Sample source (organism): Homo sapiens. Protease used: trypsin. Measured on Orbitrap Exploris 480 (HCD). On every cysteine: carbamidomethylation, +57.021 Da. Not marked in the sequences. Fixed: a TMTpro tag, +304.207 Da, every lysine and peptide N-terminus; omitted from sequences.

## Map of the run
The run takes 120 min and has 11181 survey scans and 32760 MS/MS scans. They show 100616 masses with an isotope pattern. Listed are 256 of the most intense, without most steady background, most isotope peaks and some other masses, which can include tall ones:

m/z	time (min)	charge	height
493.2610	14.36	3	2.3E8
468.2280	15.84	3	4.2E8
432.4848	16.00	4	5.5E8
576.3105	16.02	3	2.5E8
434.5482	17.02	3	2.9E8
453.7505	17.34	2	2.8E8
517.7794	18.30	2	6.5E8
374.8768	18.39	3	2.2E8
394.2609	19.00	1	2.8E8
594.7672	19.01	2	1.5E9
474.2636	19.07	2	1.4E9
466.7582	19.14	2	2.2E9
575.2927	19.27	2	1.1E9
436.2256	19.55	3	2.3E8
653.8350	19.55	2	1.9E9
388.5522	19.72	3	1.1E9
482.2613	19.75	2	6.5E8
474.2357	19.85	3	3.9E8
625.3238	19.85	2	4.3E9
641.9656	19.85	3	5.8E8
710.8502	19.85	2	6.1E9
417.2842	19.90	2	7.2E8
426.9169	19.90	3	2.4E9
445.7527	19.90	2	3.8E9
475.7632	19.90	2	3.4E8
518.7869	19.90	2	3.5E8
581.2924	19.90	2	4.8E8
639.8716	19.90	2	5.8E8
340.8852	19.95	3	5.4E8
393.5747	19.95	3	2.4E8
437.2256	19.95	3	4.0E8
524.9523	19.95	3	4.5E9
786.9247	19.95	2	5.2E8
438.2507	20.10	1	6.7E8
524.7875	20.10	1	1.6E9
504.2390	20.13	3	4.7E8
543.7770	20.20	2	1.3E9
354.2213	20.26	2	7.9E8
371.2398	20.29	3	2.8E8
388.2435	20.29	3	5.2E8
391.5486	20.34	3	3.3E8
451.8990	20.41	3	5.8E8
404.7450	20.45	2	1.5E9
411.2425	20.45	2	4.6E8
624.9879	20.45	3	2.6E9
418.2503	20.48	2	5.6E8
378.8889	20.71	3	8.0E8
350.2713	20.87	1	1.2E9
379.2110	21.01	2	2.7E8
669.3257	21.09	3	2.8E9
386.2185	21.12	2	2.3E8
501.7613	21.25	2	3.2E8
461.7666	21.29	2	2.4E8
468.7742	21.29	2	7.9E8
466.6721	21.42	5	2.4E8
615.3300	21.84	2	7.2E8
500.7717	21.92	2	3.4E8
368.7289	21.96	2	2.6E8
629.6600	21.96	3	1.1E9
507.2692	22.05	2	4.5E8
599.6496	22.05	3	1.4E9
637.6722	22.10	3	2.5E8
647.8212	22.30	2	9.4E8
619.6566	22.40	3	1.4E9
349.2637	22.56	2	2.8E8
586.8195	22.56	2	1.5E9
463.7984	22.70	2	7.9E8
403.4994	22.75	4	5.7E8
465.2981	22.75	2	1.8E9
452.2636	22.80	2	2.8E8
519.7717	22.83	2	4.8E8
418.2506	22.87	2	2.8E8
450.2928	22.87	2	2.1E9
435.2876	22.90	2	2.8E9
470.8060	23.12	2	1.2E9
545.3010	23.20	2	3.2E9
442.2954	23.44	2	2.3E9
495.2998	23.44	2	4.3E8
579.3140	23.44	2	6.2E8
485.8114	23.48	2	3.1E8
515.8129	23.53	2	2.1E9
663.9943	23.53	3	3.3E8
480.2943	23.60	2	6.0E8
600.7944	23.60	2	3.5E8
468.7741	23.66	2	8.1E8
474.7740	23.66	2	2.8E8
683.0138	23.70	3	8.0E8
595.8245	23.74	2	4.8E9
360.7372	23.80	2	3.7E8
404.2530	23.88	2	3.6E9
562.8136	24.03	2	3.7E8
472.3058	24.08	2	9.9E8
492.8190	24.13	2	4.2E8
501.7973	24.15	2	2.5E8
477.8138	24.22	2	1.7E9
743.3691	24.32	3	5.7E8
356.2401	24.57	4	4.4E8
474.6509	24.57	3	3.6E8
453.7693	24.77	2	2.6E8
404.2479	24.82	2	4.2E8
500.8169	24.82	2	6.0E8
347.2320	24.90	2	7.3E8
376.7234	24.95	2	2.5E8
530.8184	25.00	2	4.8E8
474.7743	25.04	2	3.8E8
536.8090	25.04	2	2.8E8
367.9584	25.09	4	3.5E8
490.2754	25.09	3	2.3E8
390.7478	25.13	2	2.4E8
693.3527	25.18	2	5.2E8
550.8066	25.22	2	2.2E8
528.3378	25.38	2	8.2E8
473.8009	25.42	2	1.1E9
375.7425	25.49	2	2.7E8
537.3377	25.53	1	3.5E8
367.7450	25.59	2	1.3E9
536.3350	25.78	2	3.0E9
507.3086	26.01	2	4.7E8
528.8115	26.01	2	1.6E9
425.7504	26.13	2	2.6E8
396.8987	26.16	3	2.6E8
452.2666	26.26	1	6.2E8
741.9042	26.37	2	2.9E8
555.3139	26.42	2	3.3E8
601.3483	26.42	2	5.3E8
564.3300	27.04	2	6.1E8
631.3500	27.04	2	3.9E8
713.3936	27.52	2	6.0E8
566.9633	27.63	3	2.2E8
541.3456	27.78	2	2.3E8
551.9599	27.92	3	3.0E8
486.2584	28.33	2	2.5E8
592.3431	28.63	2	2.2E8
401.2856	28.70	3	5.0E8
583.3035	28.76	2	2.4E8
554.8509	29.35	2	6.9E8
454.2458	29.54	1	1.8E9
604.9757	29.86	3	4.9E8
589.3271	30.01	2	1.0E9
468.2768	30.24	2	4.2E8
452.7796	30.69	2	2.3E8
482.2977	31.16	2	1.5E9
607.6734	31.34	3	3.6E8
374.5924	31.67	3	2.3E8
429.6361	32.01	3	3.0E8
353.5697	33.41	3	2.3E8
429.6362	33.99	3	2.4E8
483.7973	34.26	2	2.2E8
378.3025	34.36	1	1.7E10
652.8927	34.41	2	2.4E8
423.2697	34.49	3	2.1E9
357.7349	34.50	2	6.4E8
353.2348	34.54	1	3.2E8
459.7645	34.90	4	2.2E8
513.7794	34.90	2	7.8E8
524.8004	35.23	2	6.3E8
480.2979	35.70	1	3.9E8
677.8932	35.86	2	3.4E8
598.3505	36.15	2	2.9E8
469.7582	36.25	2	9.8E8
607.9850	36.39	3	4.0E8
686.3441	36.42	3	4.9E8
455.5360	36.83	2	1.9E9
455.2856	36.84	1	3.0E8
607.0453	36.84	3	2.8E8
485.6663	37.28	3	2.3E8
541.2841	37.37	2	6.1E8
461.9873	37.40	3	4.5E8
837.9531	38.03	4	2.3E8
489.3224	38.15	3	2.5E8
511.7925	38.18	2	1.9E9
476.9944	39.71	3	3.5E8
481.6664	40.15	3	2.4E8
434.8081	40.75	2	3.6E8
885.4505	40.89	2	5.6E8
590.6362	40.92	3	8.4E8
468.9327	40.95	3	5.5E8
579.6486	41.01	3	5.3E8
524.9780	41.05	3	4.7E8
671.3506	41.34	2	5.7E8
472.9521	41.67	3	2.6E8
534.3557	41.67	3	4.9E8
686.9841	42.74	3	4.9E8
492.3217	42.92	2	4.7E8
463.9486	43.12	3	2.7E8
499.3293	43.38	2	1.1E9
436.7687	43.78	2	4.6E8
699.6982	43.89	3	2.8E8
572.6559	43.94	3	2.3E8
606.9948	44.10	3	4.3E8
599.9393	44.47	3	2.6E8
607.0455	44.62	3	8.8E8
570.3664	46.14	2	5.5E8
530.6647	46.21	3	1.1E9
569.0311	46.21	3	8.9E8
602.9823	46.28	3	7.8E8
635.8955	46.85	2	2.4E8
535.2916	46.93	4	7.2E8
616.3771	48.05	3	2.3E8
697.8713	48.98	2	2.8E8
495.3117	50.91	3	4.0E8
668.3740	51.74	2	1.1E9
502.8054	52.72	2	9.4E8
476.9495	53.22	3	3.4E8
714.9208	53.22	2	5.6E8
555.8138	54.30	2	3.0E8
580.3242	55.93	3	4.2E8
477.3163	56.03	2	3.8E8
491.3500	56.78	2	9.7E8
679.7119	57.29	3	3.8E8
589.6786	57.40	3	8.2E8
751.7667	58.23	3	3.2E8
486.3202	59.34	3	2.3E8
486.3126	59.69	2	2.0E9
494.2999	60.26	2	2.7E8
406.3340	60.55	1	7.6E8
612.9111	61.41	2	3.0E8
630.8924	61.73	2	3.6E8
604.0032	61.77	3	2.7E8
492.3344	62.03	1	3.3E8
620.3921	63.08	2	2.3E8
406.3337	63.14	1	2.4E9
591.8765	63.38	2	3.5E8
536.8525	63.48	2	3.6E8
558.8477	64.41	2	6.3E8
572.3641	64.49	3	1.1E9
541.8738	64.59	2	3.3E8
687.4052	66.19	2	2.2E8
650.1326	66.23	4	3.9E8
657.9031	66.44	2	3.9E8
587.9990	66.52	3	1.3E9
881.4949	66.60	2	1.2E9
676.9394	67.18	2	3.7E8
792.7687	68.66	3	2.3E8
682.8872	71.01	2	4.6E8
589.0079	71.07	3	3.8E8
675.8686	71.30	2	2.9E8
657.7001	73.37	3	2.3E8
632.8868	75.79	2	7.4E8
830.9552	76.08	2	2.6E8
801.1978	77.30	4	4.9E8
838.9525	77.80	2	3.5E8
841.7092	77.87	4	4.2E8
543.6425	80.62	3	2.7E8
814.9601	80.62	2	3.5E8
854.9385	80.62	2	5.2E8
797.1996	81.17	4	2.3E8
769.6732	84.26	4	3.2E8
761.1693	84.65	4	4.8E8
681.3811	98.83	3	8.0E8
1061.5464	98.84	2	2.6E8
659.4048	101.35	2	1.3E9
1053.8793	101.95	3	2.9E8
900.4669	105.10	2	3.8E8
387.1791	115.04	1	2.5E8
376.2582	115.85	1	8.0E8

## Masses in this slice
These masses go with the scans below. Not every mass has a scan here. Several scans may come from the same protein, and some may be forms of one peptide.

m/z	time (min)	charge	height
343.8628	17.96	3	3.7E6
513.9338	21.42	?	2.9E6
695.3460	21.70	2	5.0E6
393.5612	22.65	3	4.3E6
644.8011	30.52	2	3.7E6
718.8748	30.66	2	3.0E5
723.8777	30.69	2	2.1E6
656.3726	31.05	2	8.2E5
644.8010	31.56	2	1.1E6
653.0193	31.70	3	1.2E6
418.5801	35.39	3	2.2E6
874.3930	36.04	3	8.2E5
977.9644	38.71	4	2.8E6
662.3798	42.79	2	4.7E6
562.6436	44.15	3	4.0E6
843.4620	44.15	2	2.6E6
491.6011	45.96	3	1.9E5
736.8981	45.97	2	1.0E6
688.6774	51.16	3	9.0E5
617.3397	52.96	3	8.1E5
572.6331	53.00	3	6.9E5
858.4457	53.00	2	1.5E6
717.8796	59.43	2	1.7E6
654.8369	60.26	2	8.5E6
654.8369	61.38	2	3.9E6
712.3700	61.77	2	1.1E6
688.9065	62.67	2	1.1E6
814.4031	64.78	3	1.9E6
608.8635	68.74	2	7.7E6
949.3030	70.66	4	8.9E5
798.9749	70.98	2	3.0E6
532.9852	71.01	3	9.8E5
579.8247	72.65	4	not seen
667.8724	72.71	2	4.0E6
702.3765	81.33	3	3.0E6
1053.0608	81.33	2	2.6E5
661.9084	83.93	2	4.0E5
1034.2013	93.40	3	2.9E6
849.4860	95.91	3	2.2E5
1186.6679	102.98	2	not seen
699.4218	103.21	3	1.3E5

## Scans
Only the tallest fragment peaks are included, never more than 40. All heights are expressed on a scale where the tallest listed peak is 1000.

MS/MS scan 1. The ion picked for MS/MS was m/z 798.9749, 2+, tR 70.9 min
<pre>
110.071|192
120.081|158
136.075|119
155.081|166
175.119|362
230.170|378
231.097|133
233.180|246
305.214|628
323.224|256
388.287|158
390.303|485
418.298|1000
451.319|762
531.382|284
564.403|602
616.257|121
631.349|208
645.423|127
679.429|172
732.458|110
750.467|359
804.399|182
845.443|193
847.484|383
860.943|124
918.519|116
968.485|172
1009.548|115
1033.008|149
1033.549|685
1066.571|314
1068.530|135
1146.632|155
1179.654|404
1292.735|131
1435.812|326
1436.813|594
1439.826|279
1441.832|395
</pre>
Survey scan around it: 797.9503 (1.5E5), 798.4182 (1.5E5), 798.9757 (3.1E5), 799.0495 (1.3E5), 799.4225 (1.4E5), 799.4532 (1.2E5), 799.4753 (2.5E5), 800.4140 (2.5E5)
Peak assignments:
y1+: 451.319
y2+: 564.403
y3+: 679.429
y4+: 750.467
y7+: 1009.548
y8+: 1066.571
y9+: 1179.654
b1+: 418.298
b2+: 531.382
b4+: 645.423
b5+: 732.458
b6+: 847.484
b7+: 918.519
b8+: 1033.549
b9+: 1146.632
a1+: 390.303
intact tag: 305.214
Rank 1: IIGGSDADIK, 0.99

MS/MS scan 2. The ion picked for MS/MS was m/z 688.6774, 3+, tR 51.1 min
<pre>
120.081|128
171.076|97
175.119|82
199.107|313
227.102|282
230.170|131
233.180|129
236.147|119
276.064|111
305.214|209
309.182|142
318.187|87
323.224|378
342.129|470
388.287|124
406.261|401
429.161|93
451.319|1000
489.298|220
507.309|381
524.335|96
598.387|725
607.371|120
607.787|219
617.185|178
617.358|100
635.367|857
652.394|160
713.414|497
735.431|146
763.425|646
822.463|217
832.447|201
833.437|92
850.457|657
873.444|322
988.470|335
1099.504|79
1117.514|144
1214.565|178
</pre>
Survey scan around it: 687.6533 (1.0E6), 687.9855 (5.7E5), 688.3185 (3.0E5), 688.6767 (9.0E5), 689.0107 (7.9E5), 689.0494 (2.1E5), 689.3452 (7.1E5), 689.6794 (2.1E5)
Peak assignments:
y1+: 451.319
y2+: 598.387
y3+: 713.414
y4+: 873.444
y5+: 988.470
y6+: 1117.514
y7+: 1214.565
y7++: 607.787
b1+: 406.261
b2+: 507.309
b3+: 635.367
b4+: 763.425
b5+: 850.457
y6-H2O+: 1099.504
b2-H2O+: 489.298
b3-H2O+: 617.358
b5-H2O+: 832.447
b5-NH3+: 833.437
a3+: 607.371
a4+: 735.431
a5+: 822.463
int(PE-CO): 199.107
int(PE): 227.102
int(DC): 276.064
int(PED): 342.129
int(SPED): 429.161
int(PEDCD): 617.185
imm. F: 120.081
intact tag: 305.214
Rank 1: TTQQSPEDCDFK, 0.99

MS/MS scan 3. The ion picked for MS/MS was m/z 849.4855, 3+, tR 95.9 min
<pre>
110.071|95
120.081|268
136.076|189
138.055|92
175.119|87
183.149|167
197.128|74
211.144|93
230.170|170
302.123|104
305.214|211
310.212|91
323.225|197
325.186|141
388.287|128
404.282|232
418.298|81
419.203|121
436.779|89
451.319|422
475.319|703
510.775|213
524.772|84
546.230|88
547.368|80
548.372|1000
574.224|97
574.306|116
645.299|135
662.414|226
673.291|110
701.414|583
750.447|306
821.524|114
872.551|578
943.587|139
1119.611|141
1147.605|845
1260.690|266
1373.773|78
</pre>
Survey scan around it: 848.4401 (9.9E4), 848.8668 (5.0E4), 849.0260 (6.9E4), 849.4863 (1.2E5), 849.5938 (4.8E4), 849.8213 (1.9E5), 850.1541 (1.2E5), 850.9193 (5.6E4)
Peak assignments:
y1+: 451.319
y2+: 548.372
y3+: 662.414
y5+: 872.551
y5++: 436.779
y6+: 943.587
b1+: 404.282
b2+: 475.319
b4+: 701.414
b8+: 1147.605
b8++: 574.306
b9+: 1260.690
b10+: 1373.773
a8+: 1119.611
int(PL-CO): 183.149
int(T[Dehydrated]L): 197.128
int(PL): 211.144
int(T[Dehydrated]LL): 310.212
int(PLN): 325.186
int(PEEHPT[Dehydrated]): 673.291
imm. H: 110.071
intact tag: 305.214
Rank 1: VAPEEHPT[Dehydrated]LLTEAPLNPK, 0.55 or VAPEE[Dehydrated]HPTLLTEAPLNPK, 0.30
The fragments leave the site open.

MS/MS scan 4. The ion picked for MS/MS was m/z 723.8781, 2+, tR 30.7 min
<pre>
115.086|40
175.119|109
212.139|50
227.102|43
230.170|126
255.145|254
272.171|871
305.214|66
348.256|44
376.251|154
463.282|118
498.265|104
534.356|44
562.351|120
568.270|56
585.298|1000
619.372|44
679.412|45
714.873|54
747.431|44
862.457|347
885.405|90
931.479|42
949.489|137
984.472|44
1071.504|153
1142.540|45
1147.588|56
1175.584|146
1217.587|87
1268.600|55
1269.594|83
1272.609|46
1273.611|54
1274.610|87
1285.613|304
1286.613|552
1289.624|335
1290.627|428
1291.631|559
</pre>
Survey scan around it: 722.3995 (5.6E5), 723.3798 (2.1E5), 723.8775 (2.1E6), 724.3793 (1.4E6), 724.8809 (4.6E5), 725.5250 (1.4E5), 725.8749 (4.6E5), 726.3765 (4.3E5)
Peak assignments:
y1+: 175.119
y2+: 272.171
y4+: 498.265
y5+: 585.298
y8+: 885.405
y9+: 984.472
y10+: 1071.504
b1+: 376.251
b2+: 463.282
b3+: 562.351
b4+: 619.372
b5+: 747.431
b6+: 862.457
b7+: 949.489
b9+: 1175.584
y2-NH3+: 255.145
y5-NH3+: 568.270
b7-H2O+: 931.479
a1+: 348.256
a3+: 534.356
a9+: 1147.588
prec-H2O++: 714.873
int(PE): 227.102
intact tag: 305.214
Rank 1: ASVGQDSPEPR, 0.99

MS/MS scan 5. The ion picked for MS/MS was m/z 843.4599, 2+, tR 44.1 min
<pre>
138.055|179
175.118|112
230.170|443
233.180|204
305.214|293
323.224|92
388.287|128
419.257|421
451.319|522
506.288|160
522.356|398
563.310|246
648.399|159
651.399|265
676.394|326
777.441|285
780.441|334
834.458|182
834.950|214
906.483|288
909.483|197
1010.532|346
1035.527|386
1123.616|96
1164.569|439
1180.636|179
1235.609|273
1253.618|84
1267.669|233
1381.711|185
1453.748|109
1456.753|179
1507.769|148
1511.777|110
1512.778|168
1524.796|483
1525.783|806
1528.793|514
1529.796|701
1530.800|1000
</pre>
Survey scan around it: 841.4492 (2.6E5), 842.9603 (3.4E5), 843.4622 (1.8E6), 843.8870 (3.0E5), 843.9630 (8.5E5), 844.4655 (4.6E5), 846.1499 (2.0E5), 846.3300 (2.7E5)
Peak assignments:
y1+: 451.319
y2+: 522.356
y3+: 651.399
y4+: 780.441
y5+: 909.483
y6+: 1010.532
y7+: 1123.616
y8+: 1180.636
y9+: 1267.669
b1+: 419.257
b2+: 506.288
b3+: 563.310
b4+: 676.394
b5+: 777.441
b6+: 906.483
b7+: 1035.527
b8+: 1164.569
b9+: 1235.609
a4+: 648.399
prec-H2O++: 834.458
prec-NH3++: 834.950
intact tag: 305.214
Rank 1: NSGLTEEEAK, 0.99

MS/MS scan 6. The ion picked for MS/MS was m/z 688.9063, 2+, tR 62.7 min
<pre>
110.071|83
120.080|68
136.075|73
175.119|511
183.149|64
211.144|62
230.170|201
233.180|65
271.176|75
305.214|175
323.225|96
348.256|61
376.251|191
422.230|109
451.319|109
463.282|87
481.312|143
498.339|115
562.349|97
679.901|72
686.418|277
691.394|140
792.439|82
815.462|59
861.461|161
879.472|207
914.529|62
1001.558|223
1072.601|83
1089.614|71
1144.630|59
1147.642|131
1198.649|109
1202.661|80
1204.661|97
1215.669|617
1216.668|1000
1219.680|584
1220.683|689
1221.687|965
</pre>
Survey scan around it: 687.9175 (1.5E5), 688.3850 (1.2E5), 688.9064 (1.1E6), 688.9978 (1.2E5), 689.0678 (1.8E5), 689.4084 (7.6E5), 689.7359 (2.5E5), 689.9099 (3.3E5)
Peak assignments:
y1+: 175.119
y4+: 498.339
y6+: 686.418
y7+: 815.462
y8+: 914.529
y9+: 1001.558
b1+: 376.251
b2+: 463.282
b3+: 562.349
b4+: 691.394
b5+: 792.439
b6+: 879.472
b8+: 1089.614
y2-NH3+: 271.176
y4-NH3+: 481.312
b6-H2O+: 861.461
a1+: 348.256
prec-H2O++: 679.901
intact tag: 305.214
Rank 1: ASVETSPLLR, 0.99

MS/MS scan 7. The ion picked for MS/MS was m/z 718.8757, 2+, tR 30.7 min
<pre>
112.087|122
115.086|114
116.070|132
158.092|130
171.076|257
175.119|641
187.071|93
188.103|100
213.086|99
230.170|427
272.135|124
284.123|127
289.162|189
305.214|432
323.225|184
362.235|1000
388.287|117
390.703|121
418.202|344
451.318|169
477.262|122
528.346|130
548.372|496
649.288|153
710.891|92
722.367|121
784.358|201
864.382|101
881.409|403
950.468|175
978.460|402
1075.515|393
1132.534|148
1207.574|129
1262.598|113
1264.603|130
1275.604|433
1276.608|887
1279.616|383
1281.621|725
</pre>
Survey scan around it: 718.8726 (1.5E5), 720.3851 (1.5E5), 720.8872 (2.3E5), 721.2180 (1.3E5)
Peak assignments:
y1+: 175.119
y2+: 289.162
y3+: 418.202
y7+: 784.358
y8+: 881.409
y9+: 978.460
y10+: 1075.515
b1+: 362.235
y1-NH3+: 158.092
y2-NH3+: 272.135
y8-NH3+: 864.382
a3+: 528.346
imm. R-NH3: 112.087
intact tag: 305.214
Rank 1: GPPPPPGDENR, 0.95

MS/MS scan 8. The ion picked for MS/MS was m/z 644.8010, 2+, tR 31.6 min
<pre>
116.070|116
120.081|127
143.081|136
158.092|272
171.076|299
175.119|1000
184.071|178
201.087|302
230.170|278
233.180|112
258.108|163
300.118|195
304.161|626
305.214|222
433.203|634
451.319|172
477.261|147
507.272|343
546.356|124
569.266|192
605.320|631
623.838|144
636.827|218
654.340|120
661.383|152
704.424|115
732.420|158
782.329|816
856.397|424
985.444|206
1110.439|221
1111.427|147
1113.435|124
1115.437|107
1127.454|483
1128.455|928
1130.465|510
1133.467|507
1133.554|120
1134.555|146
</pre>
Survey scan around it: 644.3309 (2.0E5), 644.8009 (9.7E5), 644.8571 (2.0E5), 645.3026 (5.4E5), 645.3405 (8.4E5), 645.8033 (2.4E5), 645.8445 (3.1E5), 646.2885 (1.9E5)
Peak assignments:
y1+: 175.119
y2+: 304.161
y3+: 433.203
y6+: 782.329
b2+: 507.272
b3+: 654.340
b5+: 856.397
b6+: 985.444
y1-NH3+: 158.092
imm. F: 120.081
intact tag: 305.214
Rank 1: SDFSN[Deamidated]EER, 0.99

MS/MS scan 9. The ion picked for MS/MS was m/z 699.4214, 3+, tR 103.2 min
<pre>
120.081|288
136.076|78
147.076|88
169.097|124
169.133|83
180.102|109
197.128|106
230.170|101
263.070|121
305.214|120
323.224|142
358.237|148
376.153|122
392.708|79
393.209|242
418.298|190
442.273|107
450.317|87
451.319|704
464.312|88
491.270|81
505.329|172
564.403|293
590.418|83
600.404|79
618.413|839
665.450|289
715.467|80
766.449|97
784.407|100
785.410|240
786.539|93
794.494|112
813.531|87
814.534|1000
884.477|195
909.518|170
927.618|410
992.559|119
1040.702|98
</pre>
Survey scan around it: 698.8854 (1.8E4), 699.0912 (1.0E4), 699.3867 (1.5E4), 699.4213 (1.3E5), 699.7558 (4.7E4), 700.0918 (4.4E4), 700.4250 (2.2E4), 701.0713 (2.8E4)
Peak assignments:
y1+: 451.319
y2+: 564.403
y3+: 665.450
y4+: 794.494
y5+: 909.518
b1+: 418.298
b2+: 505.329
b3+: 618.413
b4+: 715.467
b5+: 814.534
b6+: 927.618
b7+: 1040.702
y6-CH4SO+: 992.559
b3-H2O+: 600.404
a3+: 590.418
a5+: 786.539
int(PV-CO): 169.133
int(PV): 197.128
int(M[Oxidation]D): 263.070
int(LM[Oxidation]D): 376.153
intact tag: 305.214
Rank 1: ISLPVILM[Oxidation]DETLK, 0.99

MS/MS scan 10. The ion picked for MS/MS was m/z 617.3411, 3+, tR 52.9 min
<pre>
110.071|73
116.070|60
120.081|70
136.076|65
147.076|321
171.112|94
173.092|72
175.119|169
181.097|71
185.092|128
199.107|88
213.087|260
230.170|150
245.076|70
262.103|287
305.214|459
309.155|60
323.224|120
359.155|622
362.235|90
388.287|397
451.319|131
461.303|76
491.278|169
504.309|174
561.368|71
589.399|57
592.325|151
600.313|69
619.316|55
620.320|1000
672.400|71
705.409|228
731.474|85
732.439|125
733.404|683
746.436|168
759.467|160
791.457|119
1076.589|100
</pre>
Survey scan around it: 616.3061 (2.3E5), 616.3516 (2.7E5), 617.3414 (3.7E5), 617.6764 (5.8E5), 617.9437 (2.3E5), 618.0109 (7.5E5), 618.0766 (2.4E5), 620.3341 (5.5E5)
Peak assignments:
y1+: 147.076
y2+: 262.103
y3+: 359.155
y4+: 791.457
b1+: 362.235
b2+: 491.278
b3+: 620.320
b4+: 733.404
b8++: 746.436
y2-NH3+: 245.076
a3+: 592.325
a4+: 705.409
int(PT-CO): 171.112
int(PT-H2O): 181.097
int(PD-CO): 185.092
int(PT): 199.107
int(PD): 213.087
int(QK): 561.368
int(PTQK): 759.467
intact tag: 305.214
Rank 1: GEEIPTQKPDQ, 0.99

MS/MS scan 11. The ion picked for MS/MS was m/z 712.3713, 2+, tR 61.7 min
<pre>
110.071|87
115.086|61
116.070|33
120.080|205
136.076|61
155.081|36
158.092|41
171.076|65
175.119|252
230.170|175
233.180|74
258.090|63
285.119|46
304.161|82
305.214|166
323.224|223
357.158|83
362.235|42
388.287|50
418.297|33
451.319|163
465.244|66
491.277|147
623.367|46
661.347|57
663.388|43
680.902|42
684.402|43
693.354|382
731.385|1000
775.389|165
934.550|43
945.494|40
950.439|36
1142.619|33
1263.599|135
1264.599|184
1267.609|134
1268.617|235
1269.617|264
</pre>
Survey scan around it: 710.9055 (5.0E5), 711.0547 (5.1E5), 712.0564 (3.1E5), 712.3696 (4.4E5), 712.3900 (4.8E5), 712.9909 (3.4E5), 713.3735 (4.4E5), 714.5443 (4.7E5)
Peak assignments: -
Rank 1: unidentified

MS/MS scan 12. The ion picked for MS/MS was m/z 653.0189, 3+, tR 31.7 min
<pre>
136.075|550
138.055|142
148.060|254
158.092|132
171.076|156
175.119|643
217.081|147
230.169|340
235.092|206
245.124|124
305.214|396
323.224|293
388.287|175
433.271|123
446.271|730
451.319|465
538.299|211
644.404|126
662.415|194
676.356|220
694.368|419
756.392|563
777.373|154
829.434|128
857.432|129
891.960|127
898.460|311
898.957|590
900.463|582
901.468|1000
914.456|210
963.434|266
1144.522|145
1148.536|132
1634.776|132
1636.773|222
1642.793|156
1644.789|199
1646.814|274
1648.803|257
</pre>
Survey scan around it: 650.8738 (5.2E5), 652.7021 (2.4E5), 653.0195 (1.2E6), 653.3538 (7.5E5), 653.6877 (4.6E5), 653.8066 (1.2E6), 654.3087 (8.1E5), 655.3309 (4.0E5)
Peak assignments:
y1+: 175.119
y4+: 446.271
y7+: 777.373
y9+: 963.434
b1+: 433.271
b8++: 756.392
y1-NH3+: 158.092
y2-NH3+: 245.124
intact tag: 305.214
Rank 1: QKEGESEDLASR, 0.90

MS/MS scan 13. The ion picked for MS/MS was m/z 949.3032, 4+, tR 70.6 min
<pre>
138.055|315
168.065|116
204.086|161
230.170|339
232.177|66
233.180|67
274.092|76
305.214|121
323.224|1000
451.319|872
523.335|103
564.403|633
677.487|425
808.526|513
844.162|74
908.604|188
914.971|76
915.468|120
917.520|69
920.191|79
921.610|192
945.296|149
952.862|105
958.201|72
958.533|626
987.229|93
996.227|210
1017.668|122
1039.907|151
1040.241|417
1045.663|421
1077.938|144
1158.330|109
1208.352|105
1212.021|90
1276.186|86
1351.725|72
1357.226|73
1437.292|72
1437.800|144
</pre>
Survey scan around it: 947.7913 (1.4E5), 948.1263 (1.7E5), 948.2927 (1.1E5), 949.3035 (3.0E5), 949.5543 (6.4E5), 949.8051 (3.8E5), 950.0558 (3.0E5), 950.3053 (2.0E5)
Peak assignments: -
Rank 1: unknown

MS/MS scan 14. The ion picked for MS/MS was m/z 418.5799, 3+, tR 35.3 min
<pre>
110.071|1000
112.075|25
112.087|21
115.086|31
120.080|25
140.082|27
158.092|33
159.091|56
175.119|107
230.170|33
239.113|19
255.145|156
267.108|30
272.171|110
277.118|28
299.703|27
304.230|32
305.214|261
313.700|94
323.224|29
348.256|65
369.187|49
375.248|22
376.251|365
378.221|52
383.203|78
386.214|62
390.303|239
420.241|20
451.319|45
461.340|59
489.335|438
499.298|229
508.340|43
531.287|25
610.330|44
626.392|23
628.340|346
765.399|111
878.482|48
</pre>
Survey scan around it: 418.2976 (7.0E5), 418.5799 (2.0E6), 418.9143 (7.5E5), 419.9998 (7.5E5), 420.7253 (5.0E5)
Peak assignments:
y1+: 175.119
y2+: 272.171
y3+: 386.214
y4+: 499.298
y5+: 628.340
y6+: 765.399
y6++: 383.203
y7+: 878.482
b1+: 376.251
b2+: 489.335
b3+: 626.392
b3++: 313.700
b4++: 378.221
y1-NH3+: 158.092
y2-NH3+: 255.145
y3-NH3+: 369.187
y5-H2O+: 610.330
a1+: 348.256
a2+: 461.340
int(HE-CO): 239.113
int(HE): 267.108
imm. H: 110.071
imm. R-NH3: 112.087
intact tag: 305.214
Rank 1: ALHELNPR, 0.99

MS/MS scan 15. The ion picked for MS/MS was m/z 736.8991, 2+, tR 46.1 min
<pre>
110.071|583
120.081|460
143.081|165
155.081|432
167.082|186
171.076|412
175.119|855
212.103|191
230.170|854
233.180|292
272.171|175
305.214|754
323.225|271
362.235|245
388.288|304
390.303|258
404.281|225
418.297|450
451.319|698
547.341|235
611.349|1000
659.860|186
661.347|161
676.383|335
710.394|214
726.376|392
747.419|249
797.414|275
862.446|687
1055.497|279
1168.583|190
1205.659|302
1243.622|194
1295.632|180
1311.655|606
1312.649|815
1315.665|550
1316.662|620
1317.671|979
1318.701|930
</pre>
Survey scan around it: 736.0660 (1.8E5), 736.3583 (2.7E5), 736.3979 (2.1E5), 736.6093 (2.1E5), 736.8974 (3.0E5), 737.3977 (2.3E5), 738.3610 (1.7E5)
Peak assignments:
y1+: 451.319
y2+: 611.349
y3+: 726.376
y4+: 797.414
y6+: 1055.497
b1+: 418.297
b2+: 547.341
b3+: 676.383
b4+: 747.419
b5+: 862.446
a1+: 390.303
intact tag: 305.214
Rank 1: IEEADCK, 0.99

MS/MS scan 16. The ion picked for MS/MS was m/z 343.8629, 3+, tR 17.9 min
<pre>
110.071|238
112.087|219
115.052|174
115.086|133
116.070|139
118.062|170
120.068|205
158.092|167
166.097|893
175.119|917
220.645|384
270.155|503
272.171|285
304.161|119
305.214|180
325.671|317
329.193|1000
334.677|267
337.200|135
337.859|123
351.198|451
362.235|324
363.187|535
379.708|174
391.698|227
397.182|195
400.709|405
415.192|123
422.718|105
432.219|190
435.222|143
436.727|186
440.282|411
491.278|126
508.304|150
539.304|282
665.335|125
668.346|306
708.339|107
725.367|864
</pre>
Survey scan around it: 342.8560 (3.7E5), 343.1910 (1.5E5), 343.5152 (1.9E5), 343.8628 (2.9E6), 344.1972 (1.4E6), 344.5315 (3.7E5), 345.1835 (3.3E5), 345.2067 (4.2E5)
Peak assignments:
y1+: 175.119
y2+: 272.171
y3+: 329.193
y6+: 668.346
y6++: 334.677
b1+: 362.235
y1-NH3+: 158.092
prec-H2O+++: 337.859
int(PNQG): 397.182
imm. R-NH3: 112.087
intact tag: 305.214
Rank 1: GPNQGPR, 0.55

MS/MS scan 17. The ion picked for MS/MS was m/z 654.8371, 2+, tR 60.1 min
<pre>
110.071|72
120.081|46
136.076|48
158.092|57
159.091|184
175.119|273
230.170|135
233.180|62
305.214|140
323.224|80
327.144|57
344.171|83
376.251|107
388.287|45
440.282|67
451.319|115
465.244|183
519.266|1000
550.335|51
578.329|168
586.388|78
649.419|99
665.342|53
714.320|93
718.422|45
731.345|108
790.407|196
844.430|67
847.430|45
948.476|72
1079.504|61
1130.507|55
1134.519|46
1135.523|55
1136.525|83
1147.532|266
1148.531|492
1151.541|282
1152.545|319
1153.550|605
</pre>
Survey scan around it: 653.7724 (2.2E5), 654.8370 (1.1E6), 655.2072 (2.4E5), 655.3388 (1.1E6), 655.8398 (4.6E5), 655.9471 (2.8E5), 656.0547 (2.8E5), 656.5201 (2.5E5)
Peak assignments:
y1+: 175.119
y4+: 519.266
y6+: 731.345
y7+: 844.430
b1+: 465.244
b2+: 578.329
b4+: 790.407
b5+: 847.430
b6+: 948.476
y1-NH3+: 158.092
y2-NH3+: 344.171
y6-NH3+: 714.320
a2+: 550.335
imm. W: 159.091
intact tag: 305.214
Rank 1: CLPDGTWR, 0.99

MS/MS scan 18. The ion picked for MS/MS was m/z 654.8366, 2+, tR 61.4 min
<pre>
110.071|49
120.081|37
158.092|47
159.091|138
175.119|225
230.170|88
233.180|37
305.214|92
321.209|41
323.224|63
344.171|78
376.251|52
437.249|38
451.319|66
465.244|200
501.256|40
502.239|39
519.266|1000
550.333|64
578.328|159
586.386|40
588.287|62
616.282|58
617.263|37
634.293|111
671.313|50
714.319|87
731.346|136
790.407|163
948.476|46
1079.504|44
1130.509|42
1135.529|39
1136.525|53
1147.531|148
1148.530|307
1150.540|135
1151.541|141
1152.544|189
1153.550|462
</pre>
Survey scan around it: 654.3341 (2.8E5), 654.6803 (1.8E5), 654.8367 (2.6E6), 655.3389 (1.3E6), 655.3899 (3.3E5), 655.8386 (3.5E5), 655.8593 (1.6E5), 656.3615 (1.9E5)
The same precursor as scan 17. Shared peaks include scan 17's b1+, b2+, b4+, b6+, y1+, y4+ and y6+.
Peak assignments:
y1+: 175.119
y4+: 519.266
y5+: 634.293
y6+: 731.346
b1+: 465.244
b2+: 578.328
b4+: 790.407
b6+: 948.476
y1-NH3+: 158.092
y2-NH3+: 344.171
y4-H2O+: 501.256
y4-NH3+: 502.239
y5-H2O+: 616.282
y5-NH3+: 617.263
y6-NH3+: 714.319
a1+: 437.249
a2+: 550.333
imm. W: 159.091
intact tag: 305.214
Rank 1: CLPDGTWR, 0.99

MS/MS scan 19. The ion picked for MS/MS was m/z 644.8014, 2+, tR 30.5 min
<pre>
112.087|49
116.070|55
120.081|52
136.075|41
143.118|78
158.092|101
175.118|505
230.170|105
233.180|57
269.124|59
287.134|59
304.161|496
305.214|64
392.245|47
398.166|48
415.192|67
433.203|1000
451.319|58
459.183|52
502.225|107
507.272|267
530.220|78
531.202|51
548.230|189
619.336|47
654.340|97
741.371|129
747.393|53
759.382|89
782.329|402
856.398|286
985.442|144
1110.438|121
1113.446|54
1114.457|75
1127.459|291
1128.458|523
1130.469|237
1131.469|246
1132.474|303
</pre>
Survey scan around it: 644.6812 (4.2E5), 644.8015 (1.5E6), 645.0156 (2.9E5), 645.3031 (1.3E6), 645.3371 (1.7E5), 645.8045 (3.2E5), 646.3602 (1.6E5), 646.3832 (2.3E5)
Same precursor as scan 8. Shared peaks include that scan's b2+, b3+, b5+, b6+, y1+, y2+, y3+ and y6+.
Peak assignments:
y1+: 175.118
y2+: 304.161
y3+: 433.203
y4+: 548.230
y6+: 782.329
b1+: 392.245
b2+: 507.272
b3+: 654.340
b4+: 741.371
b5+: 856.398
b6+: 985.442
y1-NH3+: 158.092
y2-NH3+: 287.134
y3-H2O+: 415.192
y4-H2O+: 530.220
y4-NH3+: 531.202
imm. R-NH3: 112.087
imm. F: 120.081
intact tag: 305.214
Rank 1: SDFSN[Deamidated]EER, 0.99

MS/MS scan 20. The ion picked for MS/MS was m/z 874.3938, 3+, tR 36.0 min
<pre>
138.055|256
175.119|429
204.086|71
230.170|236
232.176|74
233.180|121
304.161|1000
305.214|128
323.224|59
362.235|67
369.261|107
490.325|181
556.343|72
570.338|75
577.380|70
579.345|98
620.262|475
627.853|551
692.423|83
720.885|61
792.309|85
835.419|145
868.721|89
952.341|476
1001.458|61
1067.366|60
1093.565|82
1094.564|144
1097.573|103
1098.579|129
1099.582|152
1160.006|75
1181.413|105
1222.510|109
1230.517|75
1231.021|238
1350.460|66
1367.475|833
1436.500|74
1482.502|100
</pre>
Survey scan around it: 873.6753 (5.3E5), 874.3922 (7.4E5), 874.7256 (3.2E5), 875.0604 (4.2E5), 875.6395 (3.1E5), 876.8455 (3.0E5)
Peak assignments:
y1+: 175.119
y2+: 304.161
y5+: 620.262
y7+: 792.309
y8+: 952.341
y9+: 1067.366
y10+: 1181.413
y12+: 1367.475
y13+: 1482.502
b1++: 369.261
b3++: 490.325
b4++: 570.338
b5++: 627.853
b7++: 720.885
b9++: 835.419
b12++: 1001.458
prec-NH3+++: 868.721
intact tag: 305.214
Rank 1: KLECN[Deamidated]GENDCGDNSDER, 0.99

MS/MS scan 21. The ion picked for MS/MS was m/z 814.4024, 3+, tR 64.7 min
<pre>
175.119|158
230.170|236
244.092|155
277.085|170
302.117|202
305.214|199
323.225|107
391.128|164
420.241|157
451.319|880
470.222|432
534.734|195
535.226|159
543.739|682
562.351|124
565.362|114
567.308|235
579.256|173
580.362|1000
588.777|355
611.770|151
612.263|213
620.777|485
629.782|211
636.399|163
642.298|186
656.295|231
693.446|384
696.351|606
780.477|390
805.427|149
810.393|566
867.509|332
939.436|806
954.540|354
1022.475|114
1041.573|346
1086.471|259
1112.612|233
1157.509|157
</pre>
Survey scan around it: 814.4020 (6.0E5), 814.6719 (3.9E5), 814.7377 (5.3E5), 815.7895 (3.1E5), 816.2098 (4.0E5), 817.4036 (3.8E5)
Peak assignments:
y1+: 451.319
y2+: 580.362
y3+: 693.446
y4+: 780.477
y5+: 867.509
y6+: 954.540
y7+: 1041.573
y8+: 1112.612
b1+: 420.241
b2+: 567.308
b3+: 696.351
b4+: 810.393
b5+: 939.436
b6+: 1086.471
b7+: 1157.509
y2-H2O+: 562.351
b6-CH4SO+: 1022.475
int(EN): 244.092
int(EM[Oxidation]): 277.085
int(NEM[Oxidation]): 391.128
intact tag: 305.214
Rank 1: DFENEM[Oxidation]ATAASSSSLEK, 0.99

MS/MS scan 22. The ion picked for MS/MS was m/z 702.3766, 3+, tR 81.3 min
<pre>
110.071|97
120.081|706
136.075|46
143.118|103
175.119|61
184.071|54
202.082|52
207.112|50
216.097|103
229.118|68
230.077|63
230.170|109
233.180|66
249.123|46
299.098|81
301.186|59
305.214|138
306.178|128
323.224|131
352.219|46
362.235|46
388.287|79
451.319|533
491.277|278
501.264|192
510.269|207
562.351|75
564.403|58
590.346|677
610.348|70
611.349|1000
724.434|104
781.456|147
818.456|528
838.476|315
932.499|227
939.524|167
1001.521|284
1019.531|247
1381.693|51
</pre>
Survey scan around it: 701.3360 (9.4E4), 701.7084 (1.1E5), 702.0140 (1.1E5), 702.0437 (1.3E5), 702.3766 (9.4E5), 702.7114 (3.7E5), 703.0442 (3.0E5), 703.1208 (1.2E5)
Peak assignments:
y1+: 451.319
y2+: 611.349
y2++: 306.178
y3+: 724.434
y4+: 781.456
y5+: 838.476
y6+: 939.524
b1+: 362.235
b2+: 491.277
b3+: 590.346
b5+: 818.456
b6+: 932.499
b7+: 1019.531
b11+: 1381.693
b7-H2O+: 1001.521
a3+: 562.351
int(NS-H2O): 184.071
int(NS): 202.082
int(TGG): 216.097
int(EV): 229.118
int(DN): 230.077
int(FT): 249.123
imm. F: 120.081
intact tag: 305.214
Rank 1: GEVLDNSFTGGICK, 0.99

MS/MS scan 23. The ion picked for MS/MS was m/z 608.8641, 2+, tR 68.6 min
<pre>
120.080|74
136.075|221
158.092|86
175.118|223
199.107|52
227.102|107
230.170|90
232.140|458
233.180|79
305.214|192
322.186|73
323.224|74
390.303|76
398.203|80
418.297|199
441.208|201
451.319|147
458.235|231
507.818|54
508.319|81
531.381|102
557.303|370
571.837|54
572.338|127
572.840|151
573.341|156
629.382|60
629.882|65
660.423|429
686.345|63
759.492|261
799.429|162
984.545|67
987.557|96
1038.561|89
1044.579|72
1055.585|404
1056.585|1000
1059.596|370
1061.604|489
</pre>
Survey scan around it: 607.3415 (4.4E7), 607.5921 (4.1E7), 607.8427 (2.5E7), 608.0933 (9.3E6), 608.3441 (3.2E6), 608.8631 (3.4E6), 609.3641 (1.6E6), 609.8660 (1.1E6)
Peak assignments:
y1+: 175.118
y2+: 232.140
y4+: 458.235
y5+: 557.303
y6+: 686.345
y7+: 799.429
b1+: 418.297
b2+: 531.381
b3+: 660.423
b4+: 759.492
y1-NH3+: 158.092
y4-NH3+: 441.208
a1+: 390.303
intact tag: 305.214
Rank 1: LLEVPEGR, 0.98

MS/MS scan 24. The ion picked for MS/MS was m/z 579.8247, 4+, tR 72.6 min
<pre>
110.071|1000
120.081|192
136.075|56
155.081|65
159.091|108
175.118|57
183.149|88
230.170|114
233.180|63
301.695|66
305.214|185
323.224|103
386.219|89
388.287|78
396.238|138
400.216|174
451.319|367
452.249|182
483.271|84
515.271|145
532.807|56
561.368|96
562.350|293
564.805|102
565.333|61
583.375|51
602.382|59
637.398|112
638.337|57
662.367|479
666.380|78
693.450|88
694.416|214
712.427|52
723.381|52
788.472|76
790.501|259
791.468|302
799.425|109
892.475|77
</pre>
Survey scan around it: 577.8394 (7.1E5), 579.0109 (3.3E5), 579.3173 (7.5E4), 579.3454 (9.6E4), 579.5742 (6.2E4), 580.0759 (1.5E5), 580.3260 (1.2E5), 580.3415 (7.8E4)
Peak assignments:
y1+: 451.319
y2+: 637.398
y3+: 694.416
y4+: 791.468
y4++: 396.238
b1+: 452.249
b2+: 565.333
b3+: 666.380
b5+: 892.475
b6++: 515.271
b7++: 564.805
b8++: 638.337
b3-CH4SO+: 602.382
int(PG): 155.081
int(PEHVFI): 723.381
imm. H: 110.071
imm. F: 120.081
imm. W: 159.091
intact tag: 305.214
Rank 1: M[Oxidation]LTPEHVFIHPGWK, 0.99

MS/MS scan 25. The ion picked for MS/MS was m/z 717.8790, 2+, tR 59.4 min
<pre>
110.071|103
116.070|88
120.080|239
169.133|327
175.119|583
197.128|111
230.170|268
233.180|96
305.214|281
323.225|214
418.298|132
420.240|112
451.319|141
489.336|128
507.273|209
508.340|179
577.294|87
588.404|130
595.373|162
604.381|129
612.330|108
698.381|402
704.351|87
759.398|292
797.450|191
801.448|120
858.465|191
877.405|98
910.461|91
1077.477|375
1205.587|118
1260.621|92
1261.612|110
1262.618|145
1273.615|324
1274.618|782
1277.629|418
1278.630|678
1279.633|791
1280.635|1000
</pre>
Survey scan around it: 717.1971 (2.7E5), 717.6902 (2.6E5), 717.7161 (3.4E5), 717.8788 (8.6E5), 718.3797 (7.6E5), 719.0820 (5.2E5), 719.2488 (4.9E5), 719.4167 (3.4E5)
Peak assignments:
y1+: 175.119
y5+: 577.294
y8+: 910.461
b3+: 612.330
b4+: 759.398
b5+: 858.465
imm. F: 120.080
intact tag: 305.214
Rank 1: GYSFVTTAER, 0.99

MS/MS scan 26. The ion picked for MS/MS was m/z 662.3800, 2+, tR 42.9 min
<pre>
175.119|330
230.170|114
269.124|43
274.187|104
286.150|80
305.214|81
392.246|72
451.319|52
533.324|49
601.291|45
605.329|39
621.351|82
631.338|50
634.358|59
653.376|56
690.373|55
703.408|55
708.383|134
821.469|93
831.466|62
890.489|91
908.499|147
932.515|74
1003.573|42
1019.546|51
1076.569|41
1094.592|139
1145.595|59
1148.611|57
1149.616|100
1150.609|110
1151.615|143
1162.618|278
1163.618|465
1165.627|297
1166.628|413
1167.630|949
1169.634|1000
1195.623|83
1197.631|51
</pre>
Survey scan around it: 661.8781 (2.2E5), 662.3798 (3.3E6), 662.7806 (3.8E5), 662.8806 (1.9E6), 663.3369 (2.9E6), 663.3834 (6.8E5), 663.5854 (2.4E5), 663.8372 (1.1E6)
Peak assignments:
y1+: 175.119
y6+: 703.408
y7+: 831.466
y8+: 932.515
b1+: 392.246
b3+: 621.351
b4+: 708.383
b5+: 821.469
b6+: 908.499
y2-NH3+: 286.150
b4-H2O+: 690.373
b6-H2O+: 890.489
b7-H2O+: 1003.573
prec-H2O++: 653.376
intact tag: 305.214
Rank 1: STQSLSLQR, 0.99

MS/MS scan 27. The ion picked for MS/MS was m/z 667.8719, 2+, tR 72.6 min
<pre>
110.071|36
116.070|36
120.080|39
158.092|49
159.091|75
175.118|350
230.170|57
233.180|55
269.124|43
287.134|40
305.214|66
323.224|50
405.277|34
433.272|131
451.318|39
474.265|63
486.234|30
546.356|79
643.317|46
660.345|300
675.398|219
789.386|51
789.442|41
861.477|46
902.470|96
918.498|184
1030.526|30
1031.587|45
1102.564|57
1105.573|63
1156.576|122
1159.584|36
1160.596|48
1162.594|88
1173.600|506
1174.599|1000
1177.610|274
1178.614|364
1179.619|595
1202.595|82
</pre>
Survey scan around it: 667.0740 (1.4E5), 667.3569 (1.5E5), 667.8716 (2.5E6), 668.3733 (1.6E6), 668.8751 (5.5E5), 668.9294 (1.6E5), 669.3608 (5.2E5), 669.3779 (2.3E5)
Peak assignments:
y1+: 175.118
y4+: 474.265
y5+: 660.345
y6+: 789.386
y7+: 902.470
b1+: 433.272
b2+: 546.356
b3+: 675.398
b4+: 861.477
b5+: 918.498
b6+: 1031.587
y1-NH3+: 158.092
y2-NH3+: 287.134
y5-NH3+: 643.317
a1+: 405.277
int(LEWG): 486.234
imm. W: 159.091
intact tag: 305.214
Rank 1: QLEWGLER, 0.99

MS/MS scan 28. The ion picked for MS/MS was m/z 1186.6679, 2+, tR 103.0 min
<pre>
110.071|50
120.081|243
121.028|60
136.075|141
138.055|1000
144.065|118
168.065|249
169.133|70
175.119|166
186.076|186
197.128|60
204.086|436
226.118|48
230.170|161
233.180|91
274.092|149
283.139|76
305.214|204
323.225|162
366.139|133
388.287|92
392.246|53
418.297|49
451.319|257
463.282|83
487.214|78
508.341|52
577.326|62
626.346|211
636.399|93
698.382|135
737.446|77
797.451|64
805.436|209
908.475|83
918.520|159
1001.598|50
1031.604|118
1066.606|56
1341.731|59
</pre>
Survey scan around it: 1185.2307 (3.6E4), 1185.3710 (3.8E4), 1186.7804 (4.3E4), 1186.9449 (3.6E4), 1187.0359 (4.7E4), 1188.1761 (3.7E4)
Peak assignments:
y1+: 451.319
y3+: 636.399
y4+: 737.446
y7+: 1066.606
y9+: 1341.731
b1+: 392.246
b3+: 577.326
b5+: 805.436
b6+: 918.520
b7+: 1031.604
imm. F: 120.081
intact tag: 305.214
Rank 1: SNALDIIFQTDLTGQK, 0.98

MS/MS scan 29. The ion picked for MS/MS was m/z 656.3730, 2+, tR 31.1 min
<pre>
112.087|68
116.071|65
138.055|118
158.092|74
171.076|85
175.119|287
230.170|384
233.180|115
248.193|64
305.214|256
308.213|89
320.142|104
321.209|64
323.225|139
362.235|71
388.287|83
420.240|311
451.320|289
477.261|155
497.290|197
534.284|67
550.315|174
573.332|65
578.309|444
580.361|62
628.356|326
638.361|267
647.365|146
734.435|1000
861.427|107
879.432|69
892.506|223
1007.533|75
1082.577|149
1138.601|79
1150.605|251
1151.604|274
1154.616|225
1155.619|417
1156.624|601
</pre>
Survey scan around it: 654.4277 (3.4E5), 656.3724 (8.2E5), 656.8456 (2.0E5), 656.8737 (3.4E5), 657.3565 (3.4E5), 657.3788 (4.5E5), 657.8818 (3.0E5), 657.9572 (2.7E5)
Peak assignments:
y1+: 451.320
y2+: 580.361
y4+: 734.435
y6+: 892.506
b1+: 420.240
b2+: 477.261
b3+: 578.309
b6+: 861.427
a3+: 550.315
prec-H2O++: 647.365
intact tag: 305.214
Rank 1: DGTPGEK, 0.95

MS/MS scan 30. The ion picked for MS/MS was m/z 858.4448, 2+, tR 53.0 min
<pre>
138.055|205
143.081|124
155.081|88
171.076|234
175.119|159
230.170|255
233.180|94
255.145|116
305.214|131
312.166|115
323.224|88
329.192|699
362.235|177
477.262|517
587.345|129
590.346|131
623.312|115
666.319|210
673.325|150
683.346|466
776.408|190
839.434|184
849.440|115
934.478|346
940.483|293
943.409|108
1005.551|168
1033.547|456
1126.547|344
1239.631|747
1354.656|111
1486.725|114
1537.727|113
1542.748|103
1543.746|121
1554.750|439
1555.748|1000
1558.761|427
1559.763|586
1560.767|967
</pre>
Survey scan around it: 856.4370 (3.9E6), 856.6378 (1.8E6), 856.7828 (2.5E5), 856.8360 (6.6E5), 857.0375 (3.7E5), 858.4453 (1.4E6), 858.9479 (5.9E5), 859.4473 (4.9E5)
Peak assignments:
y1+: 175.119
y3+: 329.192
y7+: 683.346
y9+: 839.434
y10+: 940.483
y12+: 1126.547
y13+: 1239.631
y14+: 1354.656
b1+: 362.235
b2+: 477.262
b3+: 590.346
b5+: 776.408
b7+: 934.478
b8+: 1033.547
y2-NH3+: 255.145
y3-NH3+: 312.166
y7-NH3+: 666.319
a8+: 1005.551
prec-H2O++: 849.440
int(PG): 155.081
intact tag: 305.214
Rank 1: GDIGETGVPGAEGPR, 0.99

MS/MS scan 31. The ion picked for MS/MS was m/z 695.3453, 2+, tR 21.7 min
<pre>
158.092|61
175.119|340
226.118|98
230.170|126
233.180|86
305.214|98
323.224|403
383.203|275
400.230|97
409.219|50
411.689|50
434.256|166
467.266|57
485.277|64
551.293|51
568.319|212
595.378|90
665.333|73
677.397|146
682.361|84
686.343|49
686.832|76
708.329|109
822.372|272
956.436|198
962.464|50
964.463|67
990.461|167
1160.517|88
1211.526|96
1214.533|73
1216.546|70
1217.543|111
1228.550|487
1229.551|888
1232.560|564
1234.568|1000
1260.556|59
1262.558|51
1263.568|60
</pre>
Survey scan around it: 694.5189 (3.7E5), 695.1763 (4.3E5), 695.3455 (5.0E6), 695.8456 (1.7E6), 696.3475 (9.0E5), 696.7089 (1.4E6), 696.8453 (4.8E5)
Peak assignments:
y1+: 175.119
y3+: 400.230
y5+: 568.319
y6+: 682.361
y8+: 956.436
b1+: 434.256
b3+: 708.329
b4+: 822.372
b6+: 990.461
y1-NH3+: 158.092
y3-NH3+: 383.203
y5-NH3+: 551.293
y6-NH3+: 665.333
a6+: 962.464
prec-H2O++: 686.343
prec-NH3++: 686.832
intact tag: 305.214
Rank 1: ECNNPAPQR, 0.99

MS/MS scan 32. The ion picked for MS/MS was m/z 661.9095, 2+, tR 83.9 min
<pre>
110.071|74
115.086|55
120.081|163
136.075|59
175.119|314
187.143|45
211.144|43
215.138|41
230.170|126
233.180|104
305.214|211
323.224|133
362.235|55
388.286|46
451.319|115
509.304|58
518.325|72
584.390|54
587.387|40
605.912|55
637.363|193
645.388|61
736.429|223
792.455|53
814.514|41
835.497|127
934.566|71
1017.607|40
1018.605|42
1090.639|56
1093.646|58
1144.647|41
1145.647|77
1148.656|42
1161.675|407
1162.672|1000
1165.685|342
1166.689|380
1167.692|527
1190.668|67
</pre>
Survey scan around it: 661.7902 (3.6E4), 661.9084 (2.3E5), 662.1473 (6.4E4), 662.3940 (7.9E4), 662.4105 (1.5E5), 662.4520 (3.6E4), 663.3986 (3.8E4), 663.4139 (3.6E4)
Peak assignments:
y1+: 175.119
y5+: 587.387
y7+: 814.514
b1+: 362.235
b2+: 509.304
b3+: 637.363
b4+: 736.429
b5+: 835.497
b6+: 934.566
b7-H2O+: 1017.607
imm. F: 120.081
intact tag: 305.214
b7-H2O+ 13C: 1018.605
Rank 1: GFQVVVTLR, 0.99

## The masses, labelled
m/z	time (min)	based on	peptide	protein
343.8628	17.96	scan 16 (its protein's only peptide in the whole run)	GPNQGPR (uncertain)	GPR158, if the peptide is right (rests on one peptide)
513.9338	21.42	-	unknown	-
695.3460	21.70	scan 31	ECNNPAPQR	C6
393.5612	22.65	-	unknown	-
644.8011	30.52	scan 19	SDFSN[Deamidated]EER	C1S (or a close relative)
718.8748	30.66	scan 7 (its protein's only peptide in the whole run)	GPPPPPGDENR	SF3B2 (rests on one peptide)
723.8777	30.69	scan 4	ASVGQDSPEPR	PLXDC2
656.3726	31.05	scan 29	DGTPGEK	ADIPOQ
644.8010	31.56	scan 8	SDFSN[Deamidated]EER	C1S (or a close relative)
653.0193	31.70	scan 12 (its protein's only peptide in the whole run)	QKEGESEDLASR	GOLGA2 (rests on one peptide)
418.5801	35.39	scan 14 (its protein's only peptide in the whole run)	ALHELNPR	QNG1 (rests on one peptide)
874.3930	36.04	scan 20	KLECN[Deamidated]GENDCGDNSDER	C6
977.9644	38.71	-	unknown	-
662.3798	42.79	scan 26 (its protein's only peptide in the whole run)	STQSLSLQR	C11orf96 (rests on one peptide)
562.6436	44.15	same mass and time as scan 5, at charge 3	NSGLTEEEAK	C6
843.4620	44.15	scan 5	NSGLTEEEAK	C6
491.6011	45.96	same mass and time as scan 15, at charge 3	IEEADCK	C6
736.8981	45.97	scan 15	IEEADCK	C6
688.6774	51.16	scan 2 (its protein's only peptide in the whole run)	TTQQSPEDCDFK	CAMP (rests on one peptide)
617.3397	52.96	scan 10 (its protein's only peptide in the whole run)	GEEIPTQKPDQ	PDE3A (rests on one peptide)
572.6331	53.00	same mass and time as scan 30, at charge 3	GDIGETGVPGAEGPR	ADIPOQ
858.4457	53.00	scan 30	GDIGETGVPGAEGPR	ADIPOQ
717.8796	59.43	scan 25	GYSFVTTAER	ACTC1 (or a close relative)
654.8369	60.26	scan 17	CLPDGTWR	C6
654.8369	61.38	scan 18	CLPDGTWR	C6
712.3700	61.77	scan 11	unknown	-
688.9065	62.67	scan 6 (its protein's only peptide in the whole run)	ASVETSPLLR	MVD (rests on one peptide)
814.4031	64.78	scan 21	DFENEM[Oxidation]ATAASSSSLEK	ACTC1 (or a close relative)
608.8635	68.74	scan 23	LLEVPEGR	C1S (or a close relative)
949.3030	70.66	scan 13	unknown	-
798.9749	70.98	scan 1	IIGGSDADIK	C1S
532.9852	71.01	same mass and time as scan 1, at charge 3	IIGGSDADIK	C1S
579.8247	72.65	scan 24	M[Oxidation]LTPEHVFIHPGWK	C1S
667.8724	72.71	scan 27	QLEWGLER	C6
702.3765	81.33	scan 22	GEVLDNSFTGGICK	C6
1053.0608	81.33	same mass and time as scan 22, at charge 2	GEVLDNSFTGGICK	C6
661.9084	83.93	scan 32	GFQVVVTLR	C1S
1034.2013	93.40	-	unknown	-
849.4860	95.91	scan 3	VAPEEHPT[Dehydrated]LLTEAPLNPK (site uncertain)	ACTC1 (or a close relative)
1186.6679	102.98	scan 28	SNALDIIFQTDLTGQK	C1S
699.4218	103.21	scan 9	ISLPVILM[Oxidation]DETLK	ATP2A2

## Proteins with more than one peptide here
- Scans 1, 8, 19, 23, 24, 28 and 32: 6 peptides of Complement C1s subcomponent (C1S, P09871). These scans cover residues 112-119, 211-219, 265-280, 438-447 and 502-523 of its 688 residues. 2 of the peptides could also come from a close relative.
- Scans 3, 21 and 25: 3 peptides of Actin, alpha cardiac muscle 1 (ACTC1, P68032). These scans cover residues 98-115, 199-208 and 224-240 of its 377 residues. Each could also come from a close relative.
- Scans 5, 15, 17, 18, 20, 22, 27 and 31: 7 peptides of Complement component C6 (C6, P13671). These scans cover residues 135-141, 155-171, 206-219, 388-397, 588-596, 686-693 and 842-849 of its 934 residues.
- Scans 29 and 30: 2 peptides of Adiponectin (ADIPOQ, Q15848). These scans cover residues 59-65 and 78-92 of its 244 residues.